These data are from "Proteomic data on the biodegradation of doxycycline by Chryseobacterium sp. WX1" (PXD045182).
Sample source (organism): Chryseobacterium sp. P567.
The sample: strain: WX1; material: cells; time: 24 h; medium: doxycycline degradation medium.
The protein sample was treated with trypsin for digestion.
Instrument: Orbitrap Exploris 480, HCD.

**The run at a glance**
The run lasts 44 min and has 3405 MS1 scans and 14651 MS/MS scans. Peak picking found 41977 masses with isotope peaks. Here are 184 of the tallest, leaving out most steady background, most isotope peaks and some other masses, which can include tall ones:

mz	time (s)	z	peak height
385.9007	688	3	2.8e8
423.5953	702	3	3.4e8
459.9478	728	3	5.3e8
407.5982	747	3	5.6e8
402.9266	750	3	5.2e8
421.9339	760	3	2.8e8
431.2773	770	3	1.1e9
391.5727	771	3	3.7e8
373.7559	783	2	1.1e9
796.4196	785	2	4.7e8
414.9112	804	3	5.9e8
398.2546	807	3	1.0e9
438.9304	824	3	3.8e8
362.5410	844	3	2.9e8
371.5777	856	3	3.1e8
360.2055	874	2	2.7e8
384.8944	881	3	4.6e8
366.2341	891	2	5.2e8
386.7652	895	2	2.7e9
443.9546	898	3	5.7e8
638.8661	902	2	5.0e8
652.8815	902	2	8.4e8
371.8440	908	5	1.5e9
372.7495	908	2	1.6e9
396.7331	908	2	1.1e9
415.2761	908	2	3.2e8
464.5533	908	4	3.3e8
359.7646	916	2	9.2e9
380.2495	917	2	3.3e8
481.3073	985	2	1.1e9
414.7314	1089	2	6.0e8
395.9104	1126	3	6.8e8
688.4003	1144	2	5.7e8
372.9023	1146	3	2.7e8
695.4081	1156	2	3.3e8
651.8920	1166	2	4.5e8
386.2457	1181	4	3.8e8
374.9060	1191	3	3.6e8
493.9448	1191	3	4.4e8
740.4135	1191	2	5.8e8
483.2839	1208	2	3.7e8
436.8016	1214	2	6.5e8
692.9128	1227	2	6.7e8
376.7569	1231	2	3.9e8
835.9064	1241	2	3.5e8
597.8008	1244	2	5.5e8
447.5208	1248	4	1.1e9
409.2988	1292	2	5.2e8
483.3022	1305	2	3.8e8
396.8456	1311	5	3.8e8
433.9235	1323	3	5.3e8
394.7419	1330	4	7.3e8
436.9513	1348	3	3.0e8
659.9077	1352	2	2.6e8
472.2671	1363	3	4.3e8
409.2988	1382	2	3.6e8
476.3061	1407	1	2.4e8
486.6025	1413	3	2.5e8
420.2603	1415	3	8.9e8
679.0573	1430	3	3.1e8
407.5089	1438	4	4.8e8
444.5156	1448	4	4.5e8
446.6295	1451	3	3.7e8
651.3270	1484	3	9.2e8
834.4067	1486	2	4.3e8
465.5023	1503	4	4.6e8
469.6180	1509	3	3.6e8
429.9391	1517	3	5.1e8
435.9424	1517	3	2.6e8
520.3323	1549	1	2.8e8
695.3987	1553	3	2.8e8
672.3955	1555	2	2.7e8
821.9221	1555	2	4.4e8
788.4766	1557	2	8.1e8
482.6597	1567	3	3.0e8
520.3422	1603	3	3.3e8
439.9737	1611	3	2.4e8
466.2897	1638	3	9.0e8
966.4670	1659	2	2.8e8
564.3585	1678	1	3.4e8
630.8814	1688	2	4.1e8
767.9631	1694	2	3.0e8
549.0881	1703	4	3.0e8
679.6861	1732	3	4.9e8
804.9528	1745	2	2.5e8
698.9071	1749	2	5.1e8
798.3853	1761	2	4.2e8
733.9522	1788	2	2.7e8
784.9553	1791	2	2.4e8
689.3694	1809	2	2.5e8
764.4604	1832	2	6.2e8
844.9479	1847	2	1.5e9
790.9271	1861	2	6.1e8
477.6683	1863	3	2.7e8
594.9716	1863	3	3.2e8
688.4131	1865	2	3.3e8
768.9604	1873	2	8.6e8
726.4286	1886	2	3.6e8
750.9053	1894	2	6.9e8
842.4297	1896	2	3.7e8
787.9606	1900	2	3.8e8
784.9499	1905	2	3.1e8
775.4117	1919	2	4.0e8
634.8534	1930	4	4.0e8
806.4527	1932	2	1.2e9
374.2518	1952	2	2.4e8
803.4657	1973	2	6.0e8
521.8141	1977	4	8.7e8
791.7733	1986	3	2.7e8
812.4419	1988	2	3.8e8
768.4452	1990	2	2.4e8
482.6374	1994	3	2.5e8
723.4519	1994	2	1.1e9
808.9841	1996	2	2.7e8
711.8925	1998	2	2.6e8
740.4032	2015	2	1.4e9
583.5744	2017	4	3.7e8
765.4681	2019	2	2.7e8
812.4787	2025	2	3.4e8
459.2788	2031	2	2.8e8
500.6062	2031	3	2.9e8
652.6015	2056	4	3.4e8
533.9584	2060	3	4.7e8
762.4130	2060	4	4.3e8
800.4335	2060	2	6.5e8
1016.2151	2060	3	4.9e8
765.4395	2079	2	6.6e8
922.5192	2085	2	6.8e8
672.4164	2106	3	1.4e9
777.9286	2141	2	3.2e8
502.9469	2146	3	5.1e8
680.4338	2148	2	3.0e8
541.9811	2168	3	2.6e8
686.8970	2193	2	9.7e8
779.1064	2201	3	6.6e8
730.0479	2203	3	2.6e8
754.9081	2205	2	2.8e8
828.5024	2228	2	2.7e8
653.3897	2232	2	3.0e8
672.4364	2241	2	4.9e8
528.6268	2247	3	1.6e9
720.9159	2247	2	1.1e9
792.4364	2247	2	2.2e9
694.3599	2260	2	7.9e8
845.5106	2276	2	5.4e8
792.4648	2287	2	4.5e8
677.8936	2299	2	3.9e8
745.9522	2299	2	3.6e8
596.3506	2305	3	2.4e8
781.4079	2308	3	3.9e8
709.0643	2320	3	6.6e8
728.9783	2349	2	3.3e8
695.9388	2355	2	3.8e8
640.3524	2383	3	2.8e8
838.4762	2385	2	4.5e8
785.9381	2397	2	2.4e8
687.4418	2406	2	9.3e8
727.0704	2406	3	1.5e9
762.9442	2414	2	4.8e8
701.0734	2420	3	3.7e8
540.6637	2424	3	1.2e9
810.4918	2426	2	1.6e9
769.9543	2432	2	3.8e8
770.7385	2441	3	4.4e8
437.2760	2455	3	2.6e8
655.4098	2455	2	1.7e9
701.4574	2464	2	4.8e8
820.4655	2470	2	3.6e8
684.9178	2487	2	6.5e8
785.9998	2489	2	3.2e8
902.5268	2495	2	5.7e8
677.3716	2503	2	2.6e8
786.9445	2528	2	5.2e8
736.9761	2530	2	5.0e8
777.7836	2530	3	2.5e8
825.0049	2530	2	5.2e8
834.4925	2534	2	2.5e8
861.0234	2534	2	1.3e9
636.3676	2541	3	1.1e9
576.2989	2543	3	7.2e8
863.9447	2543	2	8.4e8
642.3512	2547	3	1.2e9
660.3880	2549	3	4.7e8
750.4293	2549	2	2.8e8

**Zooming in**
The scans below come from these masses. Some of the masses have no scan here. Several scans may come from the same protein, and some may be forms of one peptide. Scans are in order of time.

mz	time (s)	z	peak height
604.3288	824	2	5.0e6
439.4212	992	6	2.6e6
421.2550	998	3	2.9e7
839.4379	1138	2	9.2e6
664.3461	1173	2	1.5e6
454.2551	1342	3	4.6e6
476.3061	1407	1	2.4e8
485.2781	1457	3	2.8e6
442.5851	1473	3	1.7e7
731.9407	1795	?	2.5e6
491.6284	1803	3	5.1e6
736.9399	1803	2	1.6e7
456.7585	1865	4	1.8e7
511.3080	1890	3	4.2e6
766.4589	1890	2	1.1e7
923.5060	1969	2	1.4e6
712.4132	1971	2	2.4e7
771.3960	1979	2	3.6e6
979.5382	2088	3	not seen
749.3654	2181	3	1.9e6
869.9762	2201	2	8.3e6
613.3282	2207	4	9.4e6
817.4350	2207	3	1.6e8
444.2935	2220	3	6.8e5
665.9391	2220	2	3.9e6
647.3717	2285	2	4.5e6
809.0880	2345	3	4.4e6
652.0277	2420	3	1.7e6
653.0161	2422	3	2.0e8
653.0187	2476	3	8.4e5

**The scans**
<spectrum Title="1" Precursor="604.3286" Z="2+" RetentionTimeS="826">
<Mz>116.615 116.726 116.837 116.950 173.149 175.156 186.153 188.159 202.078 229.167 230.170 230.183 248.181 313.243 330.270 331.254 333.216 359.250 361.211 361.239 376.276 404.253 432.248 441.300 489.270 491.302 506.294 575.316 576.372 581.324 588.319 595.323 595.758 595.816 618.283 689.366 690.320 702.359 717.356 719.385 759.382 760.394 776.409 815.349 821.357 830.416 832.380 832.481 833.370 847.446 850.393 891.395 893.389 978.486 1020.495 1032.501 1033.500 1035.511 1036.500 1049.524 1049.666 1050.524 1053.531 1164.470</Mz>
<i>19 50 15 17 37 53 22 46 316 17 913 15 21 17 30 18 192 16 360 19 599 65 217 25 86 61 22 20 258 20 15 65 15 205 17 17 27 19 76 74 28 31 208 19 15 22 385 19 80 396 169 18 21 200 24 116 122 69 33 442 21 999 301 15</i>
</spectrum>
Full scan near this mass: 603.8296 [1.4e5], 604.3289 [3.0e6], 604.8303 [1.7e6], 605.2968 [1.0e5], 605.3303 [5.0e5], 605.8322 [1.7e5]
Explained peaks:
- 376.276: y1
- 491.302: y2
- 719.385: y4
- 776.409: y5
- 847.446: y6
- 361.211: b1
- 432.248: b2
- 489.270: b3
- 717.356: b5
- 832.380: b6
- 359.250: y1-NH3
- 588.319: y3-NH3
- 702.359: y4-NH3
- 759.382: y5-NH3
- 830.416: y6-NH3
- 815.349: b6-NH3
- 333.216: a1
- 404.253: a2
- 595.323: precursor-H2O^2
- 595.816: precursor-NH3^2
- 230.170: intact tag
Candidate sequences:
  (+229.16)-MAGNNDK(+229.16) (98%)
Source protein: TetR/AcrR family transcriptional regulator (EU348_00930, A0A411DHG6, Chryseobacterium indologenes)

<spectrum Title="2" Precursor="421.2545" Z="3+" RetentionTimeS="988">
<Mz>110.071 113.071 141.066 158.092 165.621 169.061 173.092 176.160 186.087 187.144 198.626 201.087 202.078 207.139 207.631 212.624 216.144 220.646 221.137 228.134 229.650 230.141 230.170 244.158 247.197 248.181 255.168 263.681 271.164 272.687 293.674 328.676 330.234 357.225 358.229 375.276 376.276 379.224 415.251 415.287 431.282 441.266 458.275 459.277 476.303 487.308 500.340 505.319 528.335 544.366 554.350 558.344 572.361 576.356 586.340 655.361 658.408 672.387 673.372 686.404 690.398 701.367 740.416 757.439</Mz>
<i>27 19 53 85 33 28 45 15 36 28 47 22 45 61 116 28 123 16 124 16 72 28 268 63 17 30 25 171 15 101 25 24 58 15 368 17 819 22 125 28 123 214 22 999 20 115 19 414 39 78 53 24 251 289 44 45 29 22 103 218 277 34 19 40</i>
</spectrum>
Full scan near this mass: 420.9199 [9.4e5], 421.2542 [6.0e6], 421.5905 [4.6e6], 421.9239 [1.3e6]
Explained peaks:
- 376.276: y1
- 505.319: y2
- 576.356: y3
- 690.398: y4
- 358.229: b1
- 459.277: b2
- 572.361: b3
- 686.404: b4
- 757.439: b5
- 487.308: y2-H2O
- 244.158: y2-H2O^2
- 558.344: y3-H2O
- 672.387: y4-H2O
- 673.372: y4-NH3
- 441.266: b2-H2O
- 554.350: b3-H2O
- 740.416: b5-NH3
- 330.234: a1
- 431.282: a2
- 544.366: a3
- 658.408: a4
- 415.251: precursor-H2O^3
- 158.092: internal NA-CO
- 173.092: internal AE-CO
- 186.087: internal NA
- 201.087: internal AE
- 228.134: internal IN
- 230.170: intact tag
Candidate sequences:
  (+229.16)-QTINAEK(+229.16) (99%)
Source protein: ATP synthase subunit b (atpF, A0A411DIA0, Chryseobacterium indologenes)

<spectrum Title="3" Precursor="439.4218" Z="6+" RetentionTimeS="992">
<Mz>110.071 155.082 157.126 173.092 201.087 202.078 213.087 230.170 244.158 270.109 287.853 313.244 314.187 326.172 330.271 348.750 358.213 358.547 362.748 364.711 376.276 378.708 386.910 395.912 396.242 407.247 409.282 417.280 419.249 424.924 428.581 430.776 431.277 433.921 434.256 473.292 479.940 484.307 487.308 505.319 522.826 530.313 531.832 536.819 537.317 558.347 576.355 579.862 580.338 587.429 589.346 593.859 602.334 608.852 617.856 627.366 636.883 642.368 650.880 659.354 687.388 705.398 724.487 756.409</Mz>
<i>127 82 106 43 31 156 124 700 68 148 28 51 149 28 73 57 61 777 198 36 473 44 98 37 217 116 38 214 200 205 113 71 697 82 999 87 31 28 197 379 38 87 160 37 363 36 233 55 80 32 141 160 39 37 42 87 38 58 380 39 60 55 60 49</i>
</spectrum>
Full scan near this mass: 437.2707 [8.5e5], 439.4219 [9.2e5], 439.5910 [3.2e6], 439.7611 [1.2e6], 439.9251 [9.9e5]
Explained peaks:
- 376.276: y1
- 505.319: y2
- 576.355: y3
- 705.398: y4
- 531.832: y5^2
- 589.346: y6^2
- 617.856: y7^2
- 587.429: b1
- 724.487: b2
- 362.748: b2^2
- 431.277: b3^2
- 287.853: b3^3
- 537.317: b5^2
- 358.547: b5^3
- 593.859: b6^2
- 396.242: b6^3
- 650.880: b7^2
- 434.256: b7^3
- 487.308: y2-H2O
- 244.158: y2-H2O^2
- 558.347: y3-H2O
- 687.388: y4-H2O
- 522.826: y5-H2O^2
- 580.338: y6-H2O^2
- 608.852: y7-H2O^2
- 642.368: b7-NH3^2
- 155.082: internal PG
- 173.092: internal EA-CO
- 201.087: internal EA
- 213.087: internal PD
- 270.109: internal PGD
- 326.172: internal PDL
- 473.292: internal DK(+229.16)
- 530.313: internal GDK(+229.16)
- 602.334: internal DK(+229.16)E
- 627.366: internal PGDK(+229.16)
- 659.354: internal GDK(+229.16)E
- 756.409: internal PGDK(+229.16)E
- 110.071: H immonium
- 230.170: intact tag
Candidate sequences:
  (+229.16)-K(+229.16)HHPDLNPGDK(+229.16)EAEK(+229.16) (99%)
Source protein: J domain-containing protein (EU348_04165, A0A411DJ72, Chryseobacterium indologenes)

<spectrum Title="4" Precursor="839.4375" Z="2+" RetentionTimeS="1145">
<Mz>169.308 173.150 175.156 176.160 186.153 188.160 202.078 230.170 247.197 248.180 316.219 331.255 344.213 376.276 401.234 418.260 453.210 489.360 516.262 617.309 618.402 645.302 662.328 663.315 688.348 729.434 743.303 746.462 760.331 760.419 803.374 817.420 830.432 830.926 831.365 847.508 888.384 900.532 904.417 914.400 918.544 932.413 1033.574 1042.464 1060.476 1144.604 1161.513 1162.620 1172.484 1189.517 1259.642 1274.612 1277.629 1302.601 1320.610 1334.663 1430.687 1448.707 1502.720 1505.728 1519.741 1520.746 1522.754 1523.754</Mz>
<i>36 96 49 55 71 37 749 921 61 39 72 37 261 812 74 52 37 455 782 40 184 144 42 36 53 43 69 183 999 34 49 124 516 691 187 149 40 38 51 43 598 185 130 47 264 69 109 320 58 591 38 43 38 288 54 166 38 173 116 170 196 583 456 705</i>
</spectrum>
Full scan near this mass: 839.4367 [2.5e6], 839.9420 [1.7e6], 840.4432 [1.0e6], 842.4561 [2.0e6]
Explained peaks:
- 376.276: y1
- 489.360: y2
- 618.402: y3
- 746.462: y4
- 847.508: y5
- 918.544: y6
- 1033.574: y7
- 1162.620: y8
- 1334.663: y10
- 344.213: b1
- 401.234: b2
- 516.262: b3
- 645.302: b4
- 760.331: b5
- 831.365: b6
- 932.413: b7
- 1060.476: b8
- 1189.517: b9
- 1302.601: b10
- 729.434: y4-NH3
- 900.532: y6-H2O
- 1144.604: y8-H2O
- 1259.642: y9-H2O
- 743.303: b5-NH3
- 914.400: b7-H2O
- 1042.464: b8-H2O
- 1172.484: b9-NH3
- 316.219: a1
- 617.309: a4
- 803.374: a6
- 904.417: a7
- 1274.612: a10
- 830.432: precursor-H2O^2
- 830.926: precursor-NH3^2
- 230.170: intact tag
Candidate sequences:
  (+229.16)-NGDEDATQEIK(+229.16) (99%)
Source protein: Uncharacterized protein (EU348_05585, A0A411DK17, Chryseobacterium indologenes)

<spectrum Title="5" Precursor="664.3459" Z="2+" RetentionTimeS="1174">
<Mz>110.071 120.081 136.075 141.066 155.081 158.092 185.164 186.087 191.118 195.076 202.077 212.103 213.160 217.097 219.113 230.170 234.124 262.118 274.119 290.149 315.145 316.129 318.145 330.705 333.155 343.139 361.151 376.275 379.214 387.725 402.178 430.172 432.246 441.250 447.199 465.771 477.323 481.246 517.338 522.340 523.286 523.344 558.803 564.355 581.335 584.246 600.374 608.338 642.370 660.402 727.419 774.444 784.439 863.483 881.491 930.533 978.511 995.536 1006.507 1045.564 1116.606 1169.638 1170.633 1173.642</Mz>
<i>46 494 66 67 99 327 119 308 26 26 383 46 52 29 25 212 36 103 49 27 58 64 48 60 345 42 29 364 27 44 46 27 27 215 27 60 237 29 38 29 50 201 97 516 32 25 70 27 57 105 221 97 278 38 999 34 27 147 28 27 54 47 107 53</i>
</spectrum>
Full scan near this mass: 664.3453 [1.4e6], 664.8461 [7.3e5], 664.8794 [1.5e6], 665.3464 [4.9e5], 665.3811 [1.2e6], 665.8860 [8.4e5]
Explained peaks:
- 376.275: y1
- 477.323: y2
- 564.355: y3
- 727.419: y4
- 784.439: y5
- 881.491: y6
- 441.250: y6^2
- 995.536: y7
- 186.087: b2
- 333.155: b3
- 447.199: b4
- 863.483: y6-H2O
- 432.246: y6-H2O^2
- 978.511: y7-NH3
- 315.145: b3-H2O
- 316.129: b3-NH3
- 430.172: b4-NH3
- 584.246: b6-NH3
- 158.092: a2
- 155.081: internal PG
- 191.118: internal AF-CO
- 212.103: internal NP
- 219.113: internal AF
- 234.124: internal FN-CO
- 262.118: internal FN
- 318.145: internal PGY
- 120.081: F immonium
- 136.075: Y immonium
- 230.170: intact tag
Candidate sequences:
  NAFNPGYSTK(+229.16) (99%)
Source protein: histidine kinase (EU348_15735, A0A411DQF0, Chryseobacterium indologenes)

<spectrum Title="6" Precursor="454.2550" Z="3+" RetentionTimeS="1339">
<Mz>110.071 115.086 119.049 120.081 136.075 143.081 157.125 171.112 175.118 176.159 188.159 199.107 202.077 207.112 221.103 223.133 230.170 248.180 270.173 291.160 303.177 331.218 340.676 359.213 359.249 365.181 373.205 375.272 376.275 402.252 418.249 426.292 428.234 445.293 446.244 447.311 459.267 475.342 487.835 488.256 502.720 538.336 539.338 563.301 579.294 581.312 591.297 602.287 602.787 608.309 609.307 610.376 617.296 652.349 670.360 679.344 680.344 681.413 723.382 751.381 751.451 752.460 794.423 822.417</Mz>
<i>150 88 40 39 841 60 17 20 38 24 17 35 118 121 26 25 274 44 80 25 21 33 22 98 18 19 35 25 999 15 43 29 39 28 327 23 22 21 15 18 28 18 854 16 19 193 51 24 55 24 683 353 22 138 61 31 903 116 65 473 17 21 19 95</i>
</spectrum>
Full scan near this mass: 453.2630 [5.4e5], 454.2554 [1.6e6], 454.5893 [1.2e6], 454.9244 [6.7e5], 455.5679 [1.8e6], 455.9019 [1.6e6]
Explained peaks:
- 376.275: y1
- 539.338: y2
- 270.173: y2^2
- 610.376: y3
- 681.413: y4
- 359.213: b1
- 446.244: b2
- 609.307: b3
- 680.344: b4
- 751.381: b5
- 822.417: b6
- 359.249: y1-NH3
- 428.234: b2-H2O
- 591.297: b3-H2O
- 331.218: a1
- 418.249: a2
- 581.312: a3
- 652.349: a4
- 723.382: a5
- 794.423: a6
- 115.086: internal AA-CO
- 143.081: internal AA
- 136.075: Y immonium
- 230.170: intact tag
Candidate sequences:
  (+229.16)-ESYAAAYK(+229.16) (99%)
Source protein: Tetratricopeptide repeat protein (EU348_19200, A0A411DS80, Chryseobacterium indologenes)

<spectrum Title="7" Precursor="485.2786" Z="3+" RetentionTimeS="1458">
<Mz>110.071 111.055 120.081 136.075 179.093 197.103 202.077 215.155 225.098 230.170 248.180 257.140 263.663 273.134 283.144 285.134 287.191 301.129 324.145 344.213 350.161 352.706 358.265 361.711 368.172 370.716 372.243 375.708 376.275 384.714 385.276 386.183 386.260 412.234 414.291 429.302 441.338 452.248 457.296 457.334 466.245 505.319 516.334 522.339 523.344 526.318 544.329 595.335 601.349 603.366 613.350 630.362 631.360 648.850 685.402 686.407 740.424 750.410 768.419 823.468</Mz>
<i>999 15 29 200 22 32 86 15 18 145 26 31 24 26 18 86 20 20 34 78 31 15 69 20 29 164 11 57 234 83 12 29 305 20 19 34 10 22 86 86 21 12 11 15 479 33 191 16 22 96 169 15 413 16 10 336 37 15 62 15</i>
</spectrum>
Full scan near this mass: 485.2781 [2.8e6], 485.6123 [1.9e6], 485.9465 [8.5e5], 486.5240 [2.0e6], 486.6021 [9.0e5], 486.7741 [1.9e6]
Explained peaks:
- 376.275: y1
- 523.344: y2
- 686.407: y3
- 823.468: y4
- 412.234: y4^2
- 344.213: b1
- 457.296: b2
- 544.329: b3
- 631.360: b4
- 768.419: b5
- 384.714: b5^2
- 466.245: b6^2
- 358.265: y1-H2O
- 526.318: b3-H2O
- 613.350: b4-H2O
- 750.410: b5-H2O
- 375.708: b5-H2O^2
- 429.302: a2
- 516.334: a3
- 603.366: a4
- 740.424: a5
- 197.103: internal SH-CO
- 225.098: internal SH
- 273.134: internal HY-CO
- 301.129: internal HY
- 110.071: H immonium
- 120.081: F immonium
- 136.075: Y immonium
- 230.170: intact tag
Candidate sequences:
  (+229.16)-NISSHYFK(+229.16) (99%)
Source protein: TonB-dependent receptor (EU348_04025, A0A411DJ56, Chryseobacterium indologenes)

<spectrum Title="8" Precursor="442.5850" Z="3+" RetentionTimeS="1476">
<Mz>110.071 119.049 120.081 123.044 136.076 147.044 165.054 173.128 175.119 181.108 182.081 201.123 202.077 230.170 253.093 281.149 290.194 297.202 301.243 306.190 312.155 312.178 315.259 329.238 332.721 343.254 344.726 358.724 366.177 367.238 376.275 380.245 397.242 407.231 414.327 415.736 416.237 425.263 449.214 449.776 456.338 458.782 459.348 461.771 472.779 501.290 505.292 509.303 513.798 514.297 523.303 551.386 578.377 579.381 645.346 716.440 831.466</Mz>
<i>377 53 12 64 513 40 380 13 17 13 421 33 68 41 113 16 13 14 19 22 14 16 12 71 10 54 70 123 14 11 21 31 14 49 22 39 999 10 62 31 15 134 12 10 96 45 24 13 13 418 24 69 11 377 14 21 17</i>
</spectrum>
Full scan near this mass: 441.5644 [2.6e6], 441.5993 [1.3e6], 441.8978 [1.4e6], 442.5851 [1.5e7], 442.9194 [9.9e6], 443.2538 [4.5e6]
Explained peaks:
- 182.081: y1
- 281.149: y2
- 329.238: b1
- 579.381: b3
- 290.194: b3^2
- 716.440: b4
- 358.724: b4^2
- 831.466: b5
- 416.237: b5^2
- 472.779: b6^2
- 523.303: b7^2
- 407.231: b5-H2O^2
- 514.297: b7-H2O^2
- 301.243: a1
- 414.327: a2
- 551.386: a3
- 173.128: internal TV-CO
- 201.123: internal TV
- 253.093: internal HD
- 366.177: internal HDI
- 110.071: H immonium
- 136.076: Y immonium
- 230.170: intact tag
Candidate sequences:
  (+229.16)-VLHHDITVY (99%)
Source protein: Asparagine--tRNA ligase (asnS, A0A411DJV4, Chryseobacterium indologenes)

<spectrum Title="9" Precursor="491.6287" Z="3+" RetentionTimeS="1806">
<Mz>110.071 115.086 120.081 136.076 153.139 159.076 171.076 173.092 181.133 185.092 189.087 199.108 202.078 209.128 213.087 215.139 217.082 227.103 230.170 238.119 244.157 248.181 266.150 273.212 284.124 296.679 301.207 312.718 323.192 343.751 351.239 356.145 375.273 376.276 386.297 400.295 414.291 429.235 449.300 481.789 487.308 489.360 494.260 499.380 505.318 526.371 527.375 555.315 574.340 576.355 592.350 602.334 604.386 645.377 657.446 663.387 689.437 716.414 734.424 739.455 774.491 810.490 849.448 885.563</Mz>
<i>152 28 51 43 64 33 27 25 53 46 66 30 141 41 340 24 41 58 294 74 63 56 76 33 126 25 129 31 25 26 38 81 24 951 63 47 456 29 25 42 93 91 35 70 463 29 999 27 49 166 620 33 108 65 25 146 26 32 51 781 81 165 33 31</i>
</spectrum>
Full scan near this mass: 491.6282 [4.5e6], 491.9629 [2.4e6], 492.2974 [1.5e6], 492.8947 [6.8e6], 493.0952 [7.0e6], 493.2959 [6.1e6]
Explained peaks:
- 376.276: y1
- 505.318: y2
- 592.350: y3
- 296.679: y3^2
- 663.387: y4
- 734.424: y5
- 849.448: y6
- 301.207: b1
- 414.291: b2
- 527.375: b3
- 739.455: b5
- 810.490: b6
- 487.308: y2-H2O
- 244.157: y2-H2O^2
- 574.340: y3-H2O
- 645.377: y4-H2O
- 323.192: y4-H2O^2
- 716.414: y5-H2O
- 273.212: a1
- 386.297: a2
- 499.380: a3
- 159.076: internal AS
- 185.092: internal PD-CO
- 189.087: internal SE-CO
- 213.087: internal PD
- 217.082: internal SE
- 284.124: internal PDA
- 230.170: intact tag
Candidate sequences:
  (+229.16)-ALLPDAASEK(+229.16) (99%)
Source protein: Uncharacterized protein (EU348_21765, A0A411DTM3, Chryseobacterium indologenes)

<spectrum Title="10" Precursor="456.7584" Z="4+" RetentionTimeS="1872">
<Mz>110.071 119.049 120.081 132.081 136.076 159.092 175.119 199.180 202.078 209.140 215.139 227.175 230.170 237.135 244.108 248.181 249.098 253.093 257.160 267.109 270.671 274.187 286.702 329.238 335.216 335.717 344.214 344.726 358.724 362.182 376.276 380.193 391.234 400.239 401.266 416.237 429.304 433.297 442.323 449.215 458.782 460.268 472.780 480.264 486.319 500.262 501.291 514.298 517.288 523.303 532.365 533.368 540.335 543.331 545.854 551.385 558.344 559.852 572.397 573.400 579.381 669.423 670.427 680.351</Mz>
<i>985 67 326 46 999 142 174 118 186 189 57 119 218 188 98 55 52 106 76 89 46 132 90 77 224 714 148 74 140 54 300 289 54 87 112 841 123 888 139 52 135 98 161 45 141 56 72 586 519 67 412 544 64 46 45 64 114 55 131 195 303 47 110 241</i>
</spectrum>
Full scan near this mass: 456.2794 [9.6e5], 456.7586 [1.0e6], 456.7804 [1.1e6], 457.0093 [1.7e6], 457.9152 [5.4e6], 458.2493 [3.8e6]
Relative to scan 8, the neutral mass is about 498.27 Da heavier. Recurring here: that scan's b1, b3, b4^2, b5^2, b6^2 and b7^2. Moved by the same mass: scan 8's y1 to 680.351 (y5 here).
Explained peaks:
- 175.119: y1
- 274.187: y2
- 460.268: y3
- 517.288: y4
- 680.351: y5
- 329.238: b1
- 442.323: b2
- 579.381: b3
- 358.724: b4^2
- 416.237: b5^2
- 472.780: b6^2
- 523.303: b7^2
- 257.160: y2-NH3
- 500.262: y4-NH3
- 514.298: b7-H2O^2
- 551.385: a3
- 215.139: internal IT
- 244.108: internal GW
- 253.093: internal HD
- 110.071: H immonium
- 136.076: Y immonium
- 159.092: W immonium
- 230.170: intact tag
Candidate sequences:
  (+229.16)-VLHHDITVYGWVR (99%)
Source protein: Asparagine--tRNA ligase (asnS, A0A411DJV4, Chryseobacterium indologenes)

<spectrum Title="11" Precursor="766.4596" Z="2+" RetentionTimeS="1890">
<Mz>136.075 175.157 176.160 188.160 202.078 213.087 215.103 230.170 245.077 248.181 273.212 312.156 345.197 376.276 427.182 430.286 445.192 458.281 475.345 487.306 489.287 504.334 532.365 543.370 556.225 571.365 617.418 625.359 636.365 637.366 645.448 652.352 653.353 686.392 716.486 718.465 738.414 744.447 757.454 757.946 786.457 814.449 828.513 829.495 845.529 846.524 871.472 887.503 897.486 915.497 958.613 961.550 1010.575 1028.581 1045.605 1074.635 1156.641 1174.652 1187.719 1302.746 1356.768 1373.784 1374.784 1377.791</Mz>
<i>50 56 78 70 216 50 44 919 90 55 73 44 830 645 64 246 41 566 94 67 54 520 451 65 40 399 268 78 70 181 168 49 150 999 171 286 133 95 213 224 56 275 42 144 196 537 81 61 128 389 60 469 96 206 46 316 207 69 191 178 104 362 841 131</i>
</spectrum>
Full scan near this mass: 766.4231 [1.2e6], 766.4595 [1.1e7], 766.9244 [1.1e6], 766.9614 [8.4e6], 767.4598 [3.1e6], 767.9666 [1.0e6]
Explained peaks:
- 376.276: y1
- 504.334: y2
- 617.418: y3
- 718.465: y4
- 846.524: y5
- 961.550: y6
- 1074.635: y7
- 1187.719: y8
- 345.197: b1
- 458.281: b2
- 571.365: b3
- 686.392: b4
- 814.449: b5
- 915.497: b6
- 1028.581: b7
- 1156.641: b8
- 487.306: y2-NH3
- 828.513: y5-H2O
- 829.495: y5-NH3
- 897.486: b6-H2O
- 1010.575: b7-H2O
- 430.286: a2
- 543.370: a3
- 786.457: a5
- 887.503: a6
- 757.454: precursor-H2O^2
- 757.946: precursor-NH3^2
- 230.170: intact tag
Candidate sequences:
  (+229.16)-DLIDQTIQK(+229.16) (99%)
Source protein: Tetratricopeptide repeat protein (EU348_19200, A0A411DS80, Chryseobacterium indologenes)

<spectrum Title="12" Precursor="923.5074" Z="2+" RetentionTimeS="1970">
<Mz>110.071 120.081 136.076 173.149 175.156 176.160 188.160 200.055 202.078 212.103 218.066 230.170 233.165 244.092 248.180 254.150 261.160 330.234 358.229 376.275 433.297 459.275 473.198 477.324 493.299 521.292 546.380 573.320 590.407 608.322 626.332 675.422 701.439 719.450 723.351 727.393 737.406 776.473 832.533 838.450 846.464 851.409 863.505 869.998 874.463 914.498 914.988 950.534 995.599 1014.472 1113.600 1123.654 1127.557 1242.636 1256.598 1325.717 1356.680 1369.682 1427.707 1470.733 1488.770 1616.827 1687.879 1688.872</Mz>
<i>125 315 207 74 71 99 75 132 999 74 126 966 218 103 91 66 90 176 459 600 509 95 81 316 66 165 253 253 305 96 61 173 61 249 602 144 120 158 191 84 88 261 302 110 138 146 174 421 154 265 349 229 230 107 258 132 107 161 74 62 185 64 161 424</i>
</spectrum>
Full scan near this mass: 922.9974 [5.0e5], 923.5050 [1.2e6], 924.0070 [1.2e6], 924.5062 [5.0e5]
Explained peaks:
- 376.275: y1
- 477.324: y2
- 590.407: y3
- 719.450: y4
- 832.533: y5
- 995.599: y6
- 1123.654: y7
- 1325.717: y9
- 1488.770: y10
- 358.229: b1
- 521.292: b2
- 608.322: b3
- 723.351: b4
- 851.409: b5
- 1014.472: b6
- 1127.557: b7
- 1256.598: b8
- 1369.682: b9
- 1470.733: b10
- 701.439: y4-H2O
- 330.234: a1
- 493.299: a2
- 914.498: precursor-H2O^2
- 914.988: precursor-NH3^2
- 244.092: internal DQ
- 136.076: Y immonium
- 230.170: intact tag
Candidate sequences:
  (+229.16)-QYSDQYLELTK(+229.16) (99%)
Source protein: tRNA1(Val) (adenine(37)-N6)-methyltransferase (AOB46_19280, A0A0N0IUD0, Chryseobacterium indologenes)

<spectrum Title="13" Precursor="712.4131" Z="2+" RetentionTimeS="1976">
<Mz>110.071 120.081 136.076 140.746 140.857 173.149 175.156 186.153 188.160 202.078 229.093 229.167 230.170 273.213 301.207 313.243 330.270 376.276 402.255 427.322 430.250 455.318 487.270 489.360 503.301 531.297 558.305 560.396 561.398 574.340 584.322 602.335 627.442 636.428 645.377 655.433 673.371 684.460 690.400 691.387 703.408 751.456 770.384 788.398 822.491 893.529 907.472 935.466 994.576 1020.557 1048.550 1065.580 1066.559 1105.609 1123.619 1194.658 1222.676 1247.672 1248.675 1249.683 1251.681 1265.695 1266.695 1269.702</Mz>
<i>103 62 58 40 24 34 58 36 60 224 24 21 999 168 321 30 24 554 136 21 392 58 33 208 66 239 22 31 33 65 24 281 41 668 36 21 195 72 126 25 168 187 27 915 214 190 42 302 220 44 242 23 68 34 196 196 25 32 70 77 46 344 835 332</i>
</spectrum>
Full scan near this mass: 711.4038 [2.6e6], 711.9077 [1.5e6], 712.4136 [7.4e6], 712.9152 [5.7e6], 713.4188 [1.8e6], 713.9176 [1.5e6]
Explained peaks:
- 376.276: y1
- 489.360: y2
- 636.428: y3
- 751.456: y4
- 822.491: y5
- 893.529: y6
- 994.576: y7
- 1123.619: y8
- 301.207: b1
- 430.250: b2
- 531.297: b3
- 602.335: b4
- 673.371: b5
- 788.398: b6
- 935.466: b7
- 1048.550: b8
- 1105.609: y8-H2O
- 584.322: b4-H2O
- 770.384: b6-H2O
- 273.213: a1
- 402.255: a2
- 503.301: a3
- 574.340: a4
- 645.377: a5
- 907.472: a7
- 1020.557: a8
- 703.408: precursor-H2O^2
- 120.081: F immonium
- 230.170: intact tag
Candidate sequences:
  (+229.16)-AETAADFLK(+229.16) (99%)
Source protein: PspC domain-containing protein (EG352_09200, A0AAD0YTD3, Chryseobacterium indologenes)

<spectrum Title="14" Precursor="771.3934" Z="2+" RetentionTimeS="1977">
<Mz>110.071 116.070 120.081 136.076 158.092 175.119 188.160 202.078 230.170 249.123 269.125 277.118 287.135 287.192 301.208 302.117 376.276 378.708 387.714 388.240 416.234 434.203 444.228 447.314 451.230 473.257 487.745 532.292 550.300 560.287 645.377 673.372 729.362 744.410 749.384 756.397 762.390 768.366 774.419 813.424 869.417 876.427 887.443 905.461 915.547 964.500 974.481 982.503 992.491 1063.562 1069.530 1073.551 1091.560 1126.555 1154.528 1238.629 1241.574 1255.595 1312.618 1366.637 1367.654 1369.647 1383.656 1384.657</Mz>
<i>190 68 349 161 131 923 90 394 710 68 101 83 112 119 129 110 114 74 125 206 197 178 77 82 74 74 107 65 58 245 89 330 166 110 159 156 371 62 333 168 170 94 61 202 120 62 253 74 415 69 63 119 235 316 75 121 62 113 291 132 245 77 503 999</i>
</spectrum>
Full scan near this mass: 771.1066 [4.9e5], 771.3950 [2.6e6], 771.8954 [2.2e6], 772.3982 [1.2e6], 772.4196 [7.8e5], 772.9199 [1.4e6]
Explained peaks:
- 175.119: y1
- 451.230: y3
- 550.300: y4
- 1069.530: y9
- 1126.555: y10
- 1255.595: y11
- 287.192: b1
- 416.234: b2
- 473.257: b3
- 905.461: b7
- 992.491: b8
- 1091.560: b9
- 1238.629: b10
- 158.092: y1-NH3
- 287.135: y2-NH3
- 434.203: y3-NH3
- 532.292: y4-H2O
- 887.443: b7-H2O
- 974.481: b8-H2O
- 1073.551: b9-H2O
- 388.240: a2
- 964.500: a8
- 1063.562: a9
- 762.390: precursor-H2O^2
- 249.123: internal FE-CO
- 277.118: internal FE
- 120.081: F immonium
- 230.170: intact tag
Candidate sequences:
  (+229.16)-GEGAITM(+15.99)SVFER (99%)
Source protein: histidine kinase (EU348_15735, A0A411DQF0, Chryseobacterium indologenes)

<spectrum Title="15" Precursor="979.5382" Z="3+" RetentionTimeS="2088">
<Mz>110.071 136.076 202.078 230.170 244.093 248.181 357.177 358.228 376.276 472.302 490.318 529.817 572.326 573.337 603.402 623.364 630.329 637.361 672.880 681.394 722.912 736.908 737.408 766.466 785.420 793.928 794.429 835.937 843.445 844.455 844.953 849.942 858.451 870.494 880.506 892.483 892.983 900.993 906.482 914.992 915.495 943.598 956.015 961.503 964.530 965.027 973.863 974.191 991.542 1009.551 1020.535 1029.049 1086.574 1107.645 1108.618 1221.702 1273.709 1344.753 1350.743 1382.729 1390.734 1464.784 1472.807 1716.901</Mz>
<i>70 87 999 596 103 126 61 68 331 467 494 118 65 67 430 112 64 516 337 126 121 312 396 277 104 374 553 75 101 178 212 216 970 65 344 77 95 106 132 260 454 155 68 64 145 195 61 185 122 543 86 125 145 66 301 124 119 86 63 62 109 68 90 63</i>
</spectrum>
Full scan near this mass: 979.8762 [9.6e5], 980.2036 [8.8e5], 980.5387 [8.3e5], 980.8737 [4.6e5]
Explained peaks:
- 376.276: y1
- 490.318: y2
- 603.402: y3
- 766.466: y4
- 880.506: y5
- 1009.551: y6
- 1108.618: y7
- 1221.702: y8
- 1350.743: y9
- 1464.784: y10
- 358.228: b1
- 943.598: b4
- 472.302: b4^2
- 1273.709: b7
- 637.361: b7^2
- 1344.753: b8
- 672.880: b8^2
- 1472.807: b9
- 736.908: b9^2
- 793.928: b10^2
- 858.451: b11^2
- 914.992: b12^2
- 964.530: b13^2
- 1029.049: b14^2
- 785.420: b10-NH3^2
- 849.942: b11-NH3^2
- 906.482: b12-NH3^2
- 956.015: b13-NH3^2
- 1020.535: b14-NH3^2
- 973.863: precursor-NH3^3
- 244.093: internal NE
- 357.177: internal NEL
- 136.076: Y immonium
- 230.170: intact tag
- 737.408: b9^2+i
- 794.429: b10^2+i
- 915.495: b12^2+i
- 965.027: b13^2+i
- 974.191: precursor-NH3^3+i
Candidate sequences:
  (+229.16)-QK(+229.16)LDNSEAQNELVQ(+0.98)NYLNK(+229.16) (99%)
Source protein: ATP synthase subunit b (atpF, A0A411DIA0, Chryseobacterium indologenes)

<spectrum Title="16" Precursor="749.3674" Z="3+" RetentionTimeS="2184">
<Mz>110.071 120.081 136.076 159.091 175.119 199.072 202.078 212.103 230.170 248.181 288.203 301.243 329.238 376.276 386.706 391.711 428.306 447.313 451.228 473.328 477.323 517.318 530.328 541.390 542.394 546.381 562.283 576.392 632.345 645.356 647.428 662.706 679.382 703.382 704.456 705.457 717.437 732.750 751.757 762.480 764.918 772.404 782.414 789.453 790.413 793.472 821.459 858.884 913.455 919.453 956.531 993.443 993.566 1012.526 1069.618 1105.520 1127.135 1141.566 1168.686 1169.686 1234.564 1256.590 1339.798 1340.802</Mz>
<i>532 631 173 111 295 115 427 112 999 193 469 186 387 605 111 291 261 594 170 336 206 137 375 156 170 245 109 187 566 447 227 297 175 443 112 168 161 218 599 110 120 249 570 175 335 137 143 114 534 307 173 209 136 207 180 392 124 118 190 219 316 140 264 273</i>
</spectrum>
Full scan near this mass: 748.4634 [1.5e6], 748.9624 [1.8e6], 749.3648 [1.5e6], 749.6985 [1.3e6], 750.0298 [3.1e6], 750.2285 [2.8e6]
Explained peaks:
- 175.119: y1
- 288.203: y2
- 530.328: y4
- 645.356: y5
- 782.414: y6
- 391.711: y6^2
- 913.455: y7
- 1012.526: y8
- 1141.566: y9
- 1256.590: y10
- 517.318: b3
- 632.345: b4
- 703.382: b5
- 790.413: b6
- 919.453: b7
- 1105.520: b9
- 1234.564: b10
- 858.884: b14^2
- 562.283: y9-H2O^2
- 772.404: b6-H2O
- 110.071: H immonium
- 230.170: intact tag
Candidate sequences:
  (+229.16)-SSLDASEADEVMHDIEIR (99%)
Source protein: PspC domain-containing protein (EG352_09200, A0AAD0YTD3, Chryseobacterium indologenes)

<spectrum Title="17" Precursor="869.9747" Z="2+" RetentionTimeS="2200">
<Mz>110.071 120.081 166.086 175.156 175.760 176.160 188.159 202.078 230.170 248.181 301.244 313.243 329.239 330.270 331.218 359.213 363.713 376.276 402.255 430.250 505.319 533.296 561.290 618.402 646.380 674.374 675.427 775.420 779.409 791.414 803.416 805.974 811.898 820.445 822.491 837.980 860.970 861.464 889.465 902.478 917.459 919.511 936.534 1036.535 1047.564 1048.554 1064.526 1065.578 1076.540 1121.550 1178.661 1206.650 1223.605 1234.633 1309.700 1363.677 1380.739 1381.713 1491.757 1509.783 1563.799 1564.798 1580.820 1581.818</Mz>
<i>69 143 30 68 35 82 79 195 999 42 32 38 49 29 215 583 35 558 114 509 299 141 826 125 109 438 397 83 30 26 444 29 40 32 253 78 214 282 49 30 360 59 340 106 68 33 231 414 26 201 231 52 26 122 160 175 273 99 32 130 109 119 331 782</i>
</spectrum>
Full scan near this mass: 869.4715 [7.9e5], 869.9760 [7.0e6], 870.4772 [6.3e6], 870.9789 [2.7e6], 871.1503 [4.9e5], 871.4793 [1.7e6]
Explained peaks:
- 376.276: y1
- 505.319: y2
- 820.445: y4
- 1380.739: y9
- 359.213: b1
- 919.511: b6
- 1048.554: b7
- 1234.633: b8
- 1363.677: b9
- 674.374: y3-NH3
- 803.416: y4-NH3
- 889.465: y5-H2O
- 1036.535: y6-H2O
- 902.478: b6-NH3
- 331.218: a1
- 860.970: precursor-H2O^2
- 861.464: precursor-NH3^2
- 120.081: F immonium
- 230.170: intact tag
Candidate sequences:
  (+229.16)-EVLNFSEWEK(+229.16) (50%)
Source protein: Cytochrome P460 (EU348_09700, A0A411DMD1, Chryseobacterium indologenes), if the peptide is right

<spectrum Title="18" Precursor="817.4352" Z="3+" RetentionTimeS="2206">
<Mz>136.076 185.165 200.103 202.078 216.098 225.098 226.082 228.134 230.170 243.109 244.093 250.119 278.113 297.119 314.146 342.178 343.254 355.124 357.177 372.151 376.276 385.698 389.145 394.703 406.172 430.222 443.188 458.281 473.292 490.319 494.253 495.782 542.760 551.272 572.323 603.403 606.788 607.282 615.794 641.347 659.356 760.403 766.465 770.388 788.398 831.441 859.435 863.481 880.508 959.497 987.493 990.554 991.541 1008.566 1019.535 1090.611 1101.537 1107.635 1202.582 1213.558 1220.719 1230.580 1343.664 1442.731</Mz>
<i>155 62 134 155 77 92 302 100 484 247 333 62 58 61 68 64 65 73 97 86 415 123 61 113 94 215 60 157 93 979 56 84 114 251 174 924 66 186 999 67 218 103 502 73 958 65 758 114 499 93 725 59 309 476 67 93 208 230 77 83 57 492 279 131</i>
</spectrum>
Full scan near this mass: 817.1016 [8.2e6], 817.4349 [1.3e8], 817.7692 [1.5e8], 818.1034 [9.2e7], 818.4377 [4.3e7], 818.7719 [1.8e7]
Against scan 15, this peptide measures about 486.31 Da lighter. The peaks in common include that scan's y1, y2, y3, y4 and y5.
Explained peaks:
- 376.276: y1
- 490.319: y2
- 603.403: y3
- 766.465: y4
- 880.508: y5
- 1008.566: y6
- 1107.635: y7
- 1220.719: y8
- 343.254: b1
- 458.281: b2
- 572.323: b3
- 659.356: b4
- 788.398: b5
- 859.435: b6
- 987.493: b7
- 1101.537: b8
- 1230.580: b9
- 1343.664: b10
- 1442.731: b11
- 473.292: y2-NH3
- 863.481: y5-NH3
- 991.541: y6-NH3
- 1090.611: y7-NH3
- 641.347: b4-H2O
- 770.388: b5-H2O
- 1213.558: b9-NH3
- 760.403: a5
- 831.441: a6
- 959.497: a7
- 1202.582: a9
- 200.103: internal AQ
- 216.098: internal NE-CO
- 226.082: internal NE-H2O
- 228.134: internal VQ
- 243.109: internal QN
- 244.093: internal NE
- 250.119: internal NY-CO
- 278.113: internal NY
- 314.146: internal AQN
- 342.178: internal VQN
- 357.177: internal NEL
- 372.151: internal QNE
- 406.172: internal QNY
- 443.188: internal EAQN
- 136.076: Y immonium
- 230.170: intact tag
Candidate sequences:
  (+229.16)-LDNSEAQNELVQNYLNK(+229.16) (99%)
Source protein: ATP synthase subunit b (atpF, A0A411DIA0, Chryseobacterium indologenes)

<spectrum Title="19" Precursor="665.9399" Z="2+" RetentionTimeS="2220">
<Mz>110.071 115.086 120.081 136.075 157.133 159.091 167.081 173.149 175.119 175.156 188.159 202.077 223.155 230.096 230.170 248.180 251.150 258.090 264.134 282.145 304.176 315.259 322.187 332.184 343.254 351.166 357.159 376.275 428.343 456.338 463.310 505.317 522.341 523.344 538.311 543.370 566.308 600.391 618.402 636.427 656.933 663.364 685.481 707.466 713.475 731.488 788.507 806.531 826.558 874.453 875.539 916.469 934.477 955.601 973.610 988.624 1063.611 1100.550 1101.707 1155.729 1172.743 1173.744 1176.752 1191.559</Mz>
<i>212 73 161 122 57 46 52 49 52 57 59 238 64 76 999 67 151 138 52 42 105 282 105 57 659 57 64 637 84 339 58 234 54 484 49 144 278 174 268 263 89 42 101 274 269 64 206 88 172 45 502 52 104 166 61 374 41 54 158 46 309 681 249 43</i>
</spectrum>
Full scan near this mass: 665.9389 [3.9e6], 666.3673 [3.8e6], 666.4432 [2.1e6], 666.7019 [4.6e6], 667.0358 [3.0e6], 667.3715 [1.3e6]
Explained peaks:
- 376.275: y1
- 505.317: y2
- 618.402: y3
- 731.488: y4
- 788.507: y5
- 875.539: y6
- 988.624: y7
- 343.254: b1
- 456.338: b2
- 543.370: b3
- 600.391: b4
- 713.475: b5
- 826.558: b6
- 955.601: b7
- 315.259: a1
- 428.343: a2
- 685.481: a5
- 656.933: precursor-H2O^2
- 230.170: intact tag
Candidate sequences:
  (+229.16)-LISGIIEK(+229.16) (99%)
Source protein: TetR/AcrR family transcriptional regulator (EU348_00930, A0A411DHG6, Chryseobacterium indologenes)

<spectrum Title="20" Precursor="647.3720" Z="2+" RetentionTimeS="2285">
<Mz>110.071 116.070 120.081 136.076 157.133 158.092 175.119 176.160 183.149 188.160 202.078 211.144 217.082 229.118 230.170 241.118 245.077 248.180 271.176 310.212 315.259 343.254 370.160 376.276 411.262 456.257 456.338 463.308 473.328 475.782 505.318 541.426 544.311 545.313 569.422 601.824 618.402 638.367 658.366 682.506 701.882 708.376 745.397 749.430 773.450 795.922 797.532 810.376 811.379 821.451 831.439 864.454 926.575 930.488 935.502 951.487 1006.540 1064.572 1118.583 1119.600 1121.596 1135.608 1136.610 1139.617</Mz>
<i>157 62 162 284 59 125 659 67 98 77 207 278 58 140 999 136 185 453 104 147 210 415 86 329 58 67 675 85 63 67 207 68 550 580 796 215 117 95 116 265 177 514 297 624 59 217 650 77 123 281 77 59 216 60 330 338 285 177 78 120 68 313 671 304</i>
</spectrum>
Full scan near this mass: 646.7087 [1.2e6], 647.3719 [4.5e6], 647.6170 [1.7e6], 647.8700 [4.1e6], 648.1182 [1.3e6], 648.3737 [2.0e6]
Explained peaks:
- 175.119: y1
- 749.430: y6
- 864.454: y7
- 951.487: y8
- 343.254: b1
- 545.313: b3
- 708.376: b4
- 935.502: b6
- 1006.540: b7
- 158.092: y1-NH3
- 271.176: y2-NH3
- 456.257: y4-NH3
- 315.259: a1
- 638.367: precursor-H2O^2
- 136.076: Y immonium
- 230.170: intact tag
Candidate sequences:
  (+229.16)-LSDYLNALR (99%)
Source protein: PspC domain-containing protein (EG352_09200, A0AAD0YTD3, Chryseobacterium indologenes)

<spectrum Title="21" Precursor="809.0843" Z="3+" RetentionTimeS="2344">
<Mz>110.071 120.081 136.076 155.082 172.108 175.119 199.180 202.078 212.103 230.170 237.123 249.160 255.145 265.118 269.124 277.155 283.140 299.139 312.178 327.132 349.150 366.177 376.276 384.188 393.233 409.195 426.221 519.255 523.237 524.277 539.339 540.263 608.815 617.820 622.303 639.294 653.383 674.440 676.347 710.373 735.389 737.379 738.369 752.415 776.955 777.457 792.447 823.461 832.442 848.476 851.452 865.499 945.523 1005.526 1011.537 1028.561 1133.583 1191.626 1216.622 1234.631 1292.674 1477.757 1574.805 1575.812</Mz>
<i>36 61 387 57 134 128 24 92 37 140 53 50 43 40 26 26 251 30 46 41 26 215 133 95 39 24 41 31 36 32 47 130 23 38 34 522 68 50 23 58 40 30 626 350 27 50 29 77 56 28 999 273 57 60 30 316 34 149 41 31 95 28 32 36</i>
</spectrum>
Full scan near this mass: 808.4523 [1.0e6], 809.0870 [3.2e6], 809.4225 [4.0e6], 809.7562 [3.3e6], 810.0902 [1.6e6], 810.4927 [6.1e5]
Explained peaks:
- 175.119: y1
- 312.178: y2
- 426.221: y3
- 540.263: y4
- 752.415: y6
- 865.499: y7
- 1028.561: y8
- 1191.626: y9
- 1292.674: y10
- 1477.757: y12
- 1574.805: y13
- 393.233: b1
- 524.277: b2
- 738.369: b4
- 851.452: b5
- 1005.526: b7
- 1133.583: b8
- 1234.631: b9
- 409.195: y3-NH3
- 523.237: y4-NH3
- 622.303: y5-NH3
- 735.389: y6-NH3
- 848.476: y7-NH3
- 1011.537: y8-NH3
- 1216.622: b9-H2O
- 710.373: a4
- 823.461: a5
- 155.082: internal PG
- 237.123: internal TY-CO
- 249.160: internal YI-CO
- 265.118: internal TY
- 277.155: internal YI
- 283.140: internal PGQ
- 299.139: internal YY-CO
- 327.132: internal YY
- 384.188: internal PGQT
- 110.071: H immonium
- 136.076: Y immonium
- 230.170: intact tag
- 1575.812: y13+i
Candidate sequences:
  (+229.16)-YMDVLPGQTYYIIVNNHR (90%)
Source protein: Gliding motility-associated C-terminal domain-containing protein (EU348_17505, A0A411DRC3, Chryseobacterium indologenes)

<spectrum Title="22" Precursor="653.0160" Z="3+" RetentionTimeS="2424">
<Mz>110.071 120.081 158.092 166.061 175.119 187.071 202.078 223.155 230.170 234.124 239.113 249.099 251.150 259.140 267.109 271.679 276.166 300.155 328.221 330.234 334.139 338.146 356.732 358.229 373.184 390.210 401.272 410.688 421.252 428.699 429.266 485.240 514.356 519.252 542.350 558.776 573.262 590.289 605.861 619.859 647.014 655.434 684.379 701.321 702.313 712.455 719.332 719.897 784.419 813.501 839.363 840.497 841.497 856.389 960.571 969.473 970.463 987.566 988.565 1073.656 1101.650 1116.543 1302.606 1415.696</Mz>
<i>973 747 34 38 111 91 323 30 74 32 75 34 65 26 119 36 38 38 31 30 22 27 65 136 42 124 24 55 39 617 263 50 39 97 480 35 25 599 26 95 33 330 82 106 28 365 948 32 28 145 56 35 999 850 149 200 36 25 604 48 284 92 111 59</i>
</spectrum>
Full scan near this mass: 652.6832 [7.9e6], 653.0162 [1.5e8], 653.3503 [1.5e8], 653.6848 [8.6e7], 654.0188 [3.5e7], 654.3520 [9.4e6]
Explained peaks:
- 175.119: y1
- 276.166: y2
- 390.210: y3
- 519.252: y4
- 590.289: y5
- 719.332: y6
- 856.389: y7
- 428.699: y7^2
- 969.473: y8
- 485.240: y8^2
- 1116.543: y9
- 558.776: y9^2
- 1302.606: y11
- 1415.696: y12
- 358.229: b1
- 429.266: b2
- 542.350: b3
- 655.434: b4
- 712.455: b5
- 841.497: b6
- 988.565: b7
- 1101.650: b8
- 619.859: b9^2
- 684.379: b10^2
- 719.897: b11^2
- 784.419: b12^2
- 158.092: y1-NH3
- 259.140: y2-NH3
- 373.184: y3-NH3
- 573.262: y5-NH3
- 701.321: y6-H2O
- 839.363: y7-NH3
- 330.234: a1
- 401.272: a2
- 514.356: a3
- 813.501: a6
- 960.571: a7
- 1073.656: a8
- 647.014: precursor-H2O^3
- 187.071: internal GE
- 223.155: internal LH-CO
- 239.113: internal HE-CO
- 249.099: internal HE-H2O
- 251.150: internal LH
- 267.109: internal HE
- 300.155: internal LGE
- 334.139: internal GEF
- 338.146: internal HEA
- 110.071: H immonium
- 120.081: F immonium
- 230.170: intact tag
Candidate sequences:
  (+229.16)-QALLGEFLHEAENTR (99%)
Source protein: Damage-inducible protein DinB (EU348_10915, A0A411DMR8, Chryseobacterium indologenes)

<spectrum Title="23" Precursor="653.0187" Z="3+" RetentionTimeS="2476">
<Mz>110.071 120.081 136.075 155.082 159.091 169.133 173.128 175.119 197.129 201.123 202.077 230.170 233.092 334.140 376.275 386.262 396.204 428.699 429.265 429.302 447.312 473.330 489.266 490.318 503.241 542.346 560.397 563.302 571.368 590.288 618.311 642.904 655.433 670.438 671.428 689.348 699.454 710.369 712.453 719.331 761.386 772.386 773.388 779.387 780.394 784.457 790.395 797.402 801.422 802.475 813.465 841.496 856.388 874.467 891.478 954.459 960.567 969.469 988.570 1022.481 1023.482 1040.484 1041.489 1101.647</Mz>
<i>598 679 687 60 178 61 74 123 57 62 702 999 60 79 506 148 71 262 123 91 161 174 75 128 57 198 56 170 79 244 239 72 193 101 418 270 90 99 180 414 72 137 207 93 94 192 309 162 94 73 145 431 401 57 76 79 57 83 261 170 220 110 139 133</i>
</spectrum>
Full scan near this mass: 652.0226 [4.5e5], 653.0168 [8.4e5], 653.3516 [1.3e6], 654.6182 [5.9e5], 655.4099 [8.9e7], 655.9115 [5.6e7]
Same precursor as scan 22. Recurring here: that scan's b7, b8, y1, y5, y6, y7, y7^2 and y8.
Explained peaks:
- 175.119: y1
- 590.288: y5
- 719.331: y6
- 856.388: y7
- 428.699: y7^2
- 969.469: y8
- 429.265: b2
- 542.346: b3
- 655.433: b4
- 712.453: b5
- 841.496: b6
- 988.570: b7
- 1101.647: b8
- 960.567: a7
- 334.140: internal GEF
- 110.071: H immonium
- 120.081: F immonium
- 230.170: intact tag
Candidate sequences:
  (+229.16)-QALLGEFLHEAENTR (99%)
Source protein: Damage-inducible protein DinB (EU348_10915, A0A411DMR8, Chryseobacterium indologenes)

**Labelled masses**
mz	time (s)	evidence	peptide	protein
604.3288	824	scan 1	(+229.16)-MAGNNDK(+229.16)	TetR/AcrR family transcriptional regulator (A0A411DHG6)
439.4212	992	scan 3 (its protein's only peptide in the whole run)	(+229.16)-K(+229.16)HHPDLNPGDK(+229.16)EAEK(+229.16)	J domain-containing protein (A0A411DJ72) (rests on one peptide)
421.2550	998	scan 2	(+229.16)-QTINAEK(+229.16)	atpF
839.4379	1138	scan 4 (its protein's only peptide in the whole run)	(+229.16)-NGDEDATQEIK(+229.16)	Uncharacterized protein (A0A411DK17) (rests on one peptide)
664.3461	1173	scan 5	NAFNPGYSTK(+229.16)	histidine kinase (A0A411DQF0)
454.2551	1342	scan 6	(+229.16)-ESYAAAYK(+229.16)	Tetratricopeptide repeat protein (A0A411DS80)
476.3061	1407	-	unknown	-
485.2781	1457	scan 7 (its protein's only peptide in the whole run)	(+229.16)-NISSHYFK(+229.16)	TonB-dependent receptor (A0A411DJ56) (rests on one peptide)
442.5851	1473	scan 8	(+229.16)-VLHHDITVY	asnS
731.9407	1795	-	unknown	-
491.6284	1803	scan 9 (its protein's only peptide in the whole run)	(+229.16)-ALLPDAASEK(+229.16)	Uncharacterized protein (A0A411DTM3) (rests on one peptide)
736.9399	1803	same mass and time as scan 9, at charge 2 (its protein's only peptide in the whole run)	(+229.16)-ALLPDAASEK(+229.16)	Uncharacterized protein (A0A411DTM3) (rests on one peptide)
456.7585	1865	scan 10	(+229.16)-VLHHDITVYGWVR	asnS
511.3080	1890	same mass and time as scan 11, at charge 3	(+229.16)-DLIDQTIQK(+229.16)	Tetratricopeptide repeat protein (A0A411DS80)
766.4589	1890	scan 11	(+229.16)-DLIDQTIQK(+229.16)	Tetratricopeptide repeat protein (A0A411DS80)
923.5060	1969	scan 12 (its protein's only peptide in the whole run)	(+229.16)-QYSDQYLELTK(+229.16)	tRNA1(Val) (adenine(37)-N6)-methyltransferase (A0A0N0IUD0) (rests on one peptide)
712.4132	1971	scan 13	(+229.16)-AETAADFLK(+229.16)	PspC domain-containing protein (A0AAD0YTD3)
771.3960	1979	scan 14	(+229.16)-GEGAITM(+15.99)SVFER	histidine kinase (A0A411DQF0)
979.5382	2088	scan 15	(+229.16)-QK(+229.16)LDNSEAQNELVQ(+0.98)NYLNK(+229.16)	atpF
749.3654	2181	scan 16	(+229.16)-SSLDASEADEVMHDIEIR	PspC domain-containing protein (A0AAD0YTD3)
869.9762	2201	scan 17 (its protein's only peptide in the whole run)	(+229.16)-EVLNFSEWEK(+229.16) (only a guess)	Cytochrome P460 (A0A411DMD1), if the peptide is right (rests on one peptide)
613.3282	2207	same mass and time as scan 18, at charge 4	(+229.16)-LDNSEAQNELVQNYLNK(+229.16)	atpF
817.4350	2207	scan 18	(+229.16)-LDNSEAQNELVQNYLNK(+229.16)	atpF
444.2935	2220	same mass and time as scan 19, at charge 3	(+229.16)-LISGIIEK(+229.16)	TetR/AcrR family transcriptional regulator (A0A411DHG6)
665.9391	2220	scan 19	(+229.16)-LISGIIEK(+229.16)	TetR/AcrR family transcriptional regulator (A0A411DHG6)
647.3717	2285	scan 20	(+229.16)-LSDYLNALR	PspC domain-containing protein (A0AAD0YTD3)
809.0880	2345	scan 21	(+229.16)-YMDVLPGQTYYIIVNNHR	Gliding motility-associated C-terminal domain-containing protein (A0A411DRC3)
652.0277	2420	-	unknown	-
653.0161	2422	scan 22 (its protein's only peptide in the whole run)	(+229.16)-QALLGEFLHEAENTR	Damage-inducible protein DinB (A0A411DMR8) (rests on one peptide)
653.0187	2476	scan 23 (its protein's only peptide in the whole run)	(+229.16)-QALLGEFLHEAENTR	Damage-inducible protein DinB (A0A411DMR8) (rests on one peptide)

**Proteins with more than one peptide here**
- Scans 1 and 19: 2 peptides of TetR/AcrR family transcriptional regulator (EU348_00930, A0A411DHG6, Chryseobacterium indologenes). These scans cover residues 132-139 and 172-178 of its 195 residues.
- Scans 2, 15 and 18: 3 peptides of ATP synthase subunit b (atpF, A0A411DIA0, Chryseobacterium indologenes). These scans cover residues 112-118 and 143-161 of its 165 residues.
- Scans 5 and 14: 2 peptides of histidine kinase (EU348_15735, A0A411DQF0, Chryseobacterium indologenes). These scans cover residues 303-314 and 336-345 of its 389 residues.
- Scans 6 and 11: 2 peptides of Tetratricopeptide repeat protein (EU348_19200, A0A411DS80, Chryseobacterium indologenes). These scans cover residues 296-303 and 711-719 of its 850 residues.
- Scans 8 and 10: 2 peptides of Asparagine--tRNA ligase (asnS, A0A411DJV4, Chryseobacterium indologenes). These scans cover residues 16-28 of its 482 residues.
- Scans 13, 16 and 20: 3 peptides of PspC domain-containing protein (EG352_09200, A0AAD0YTD3, Chryseobacterium indologenes). These scans cover residues 24-50 and 175-183 of its 574 residues.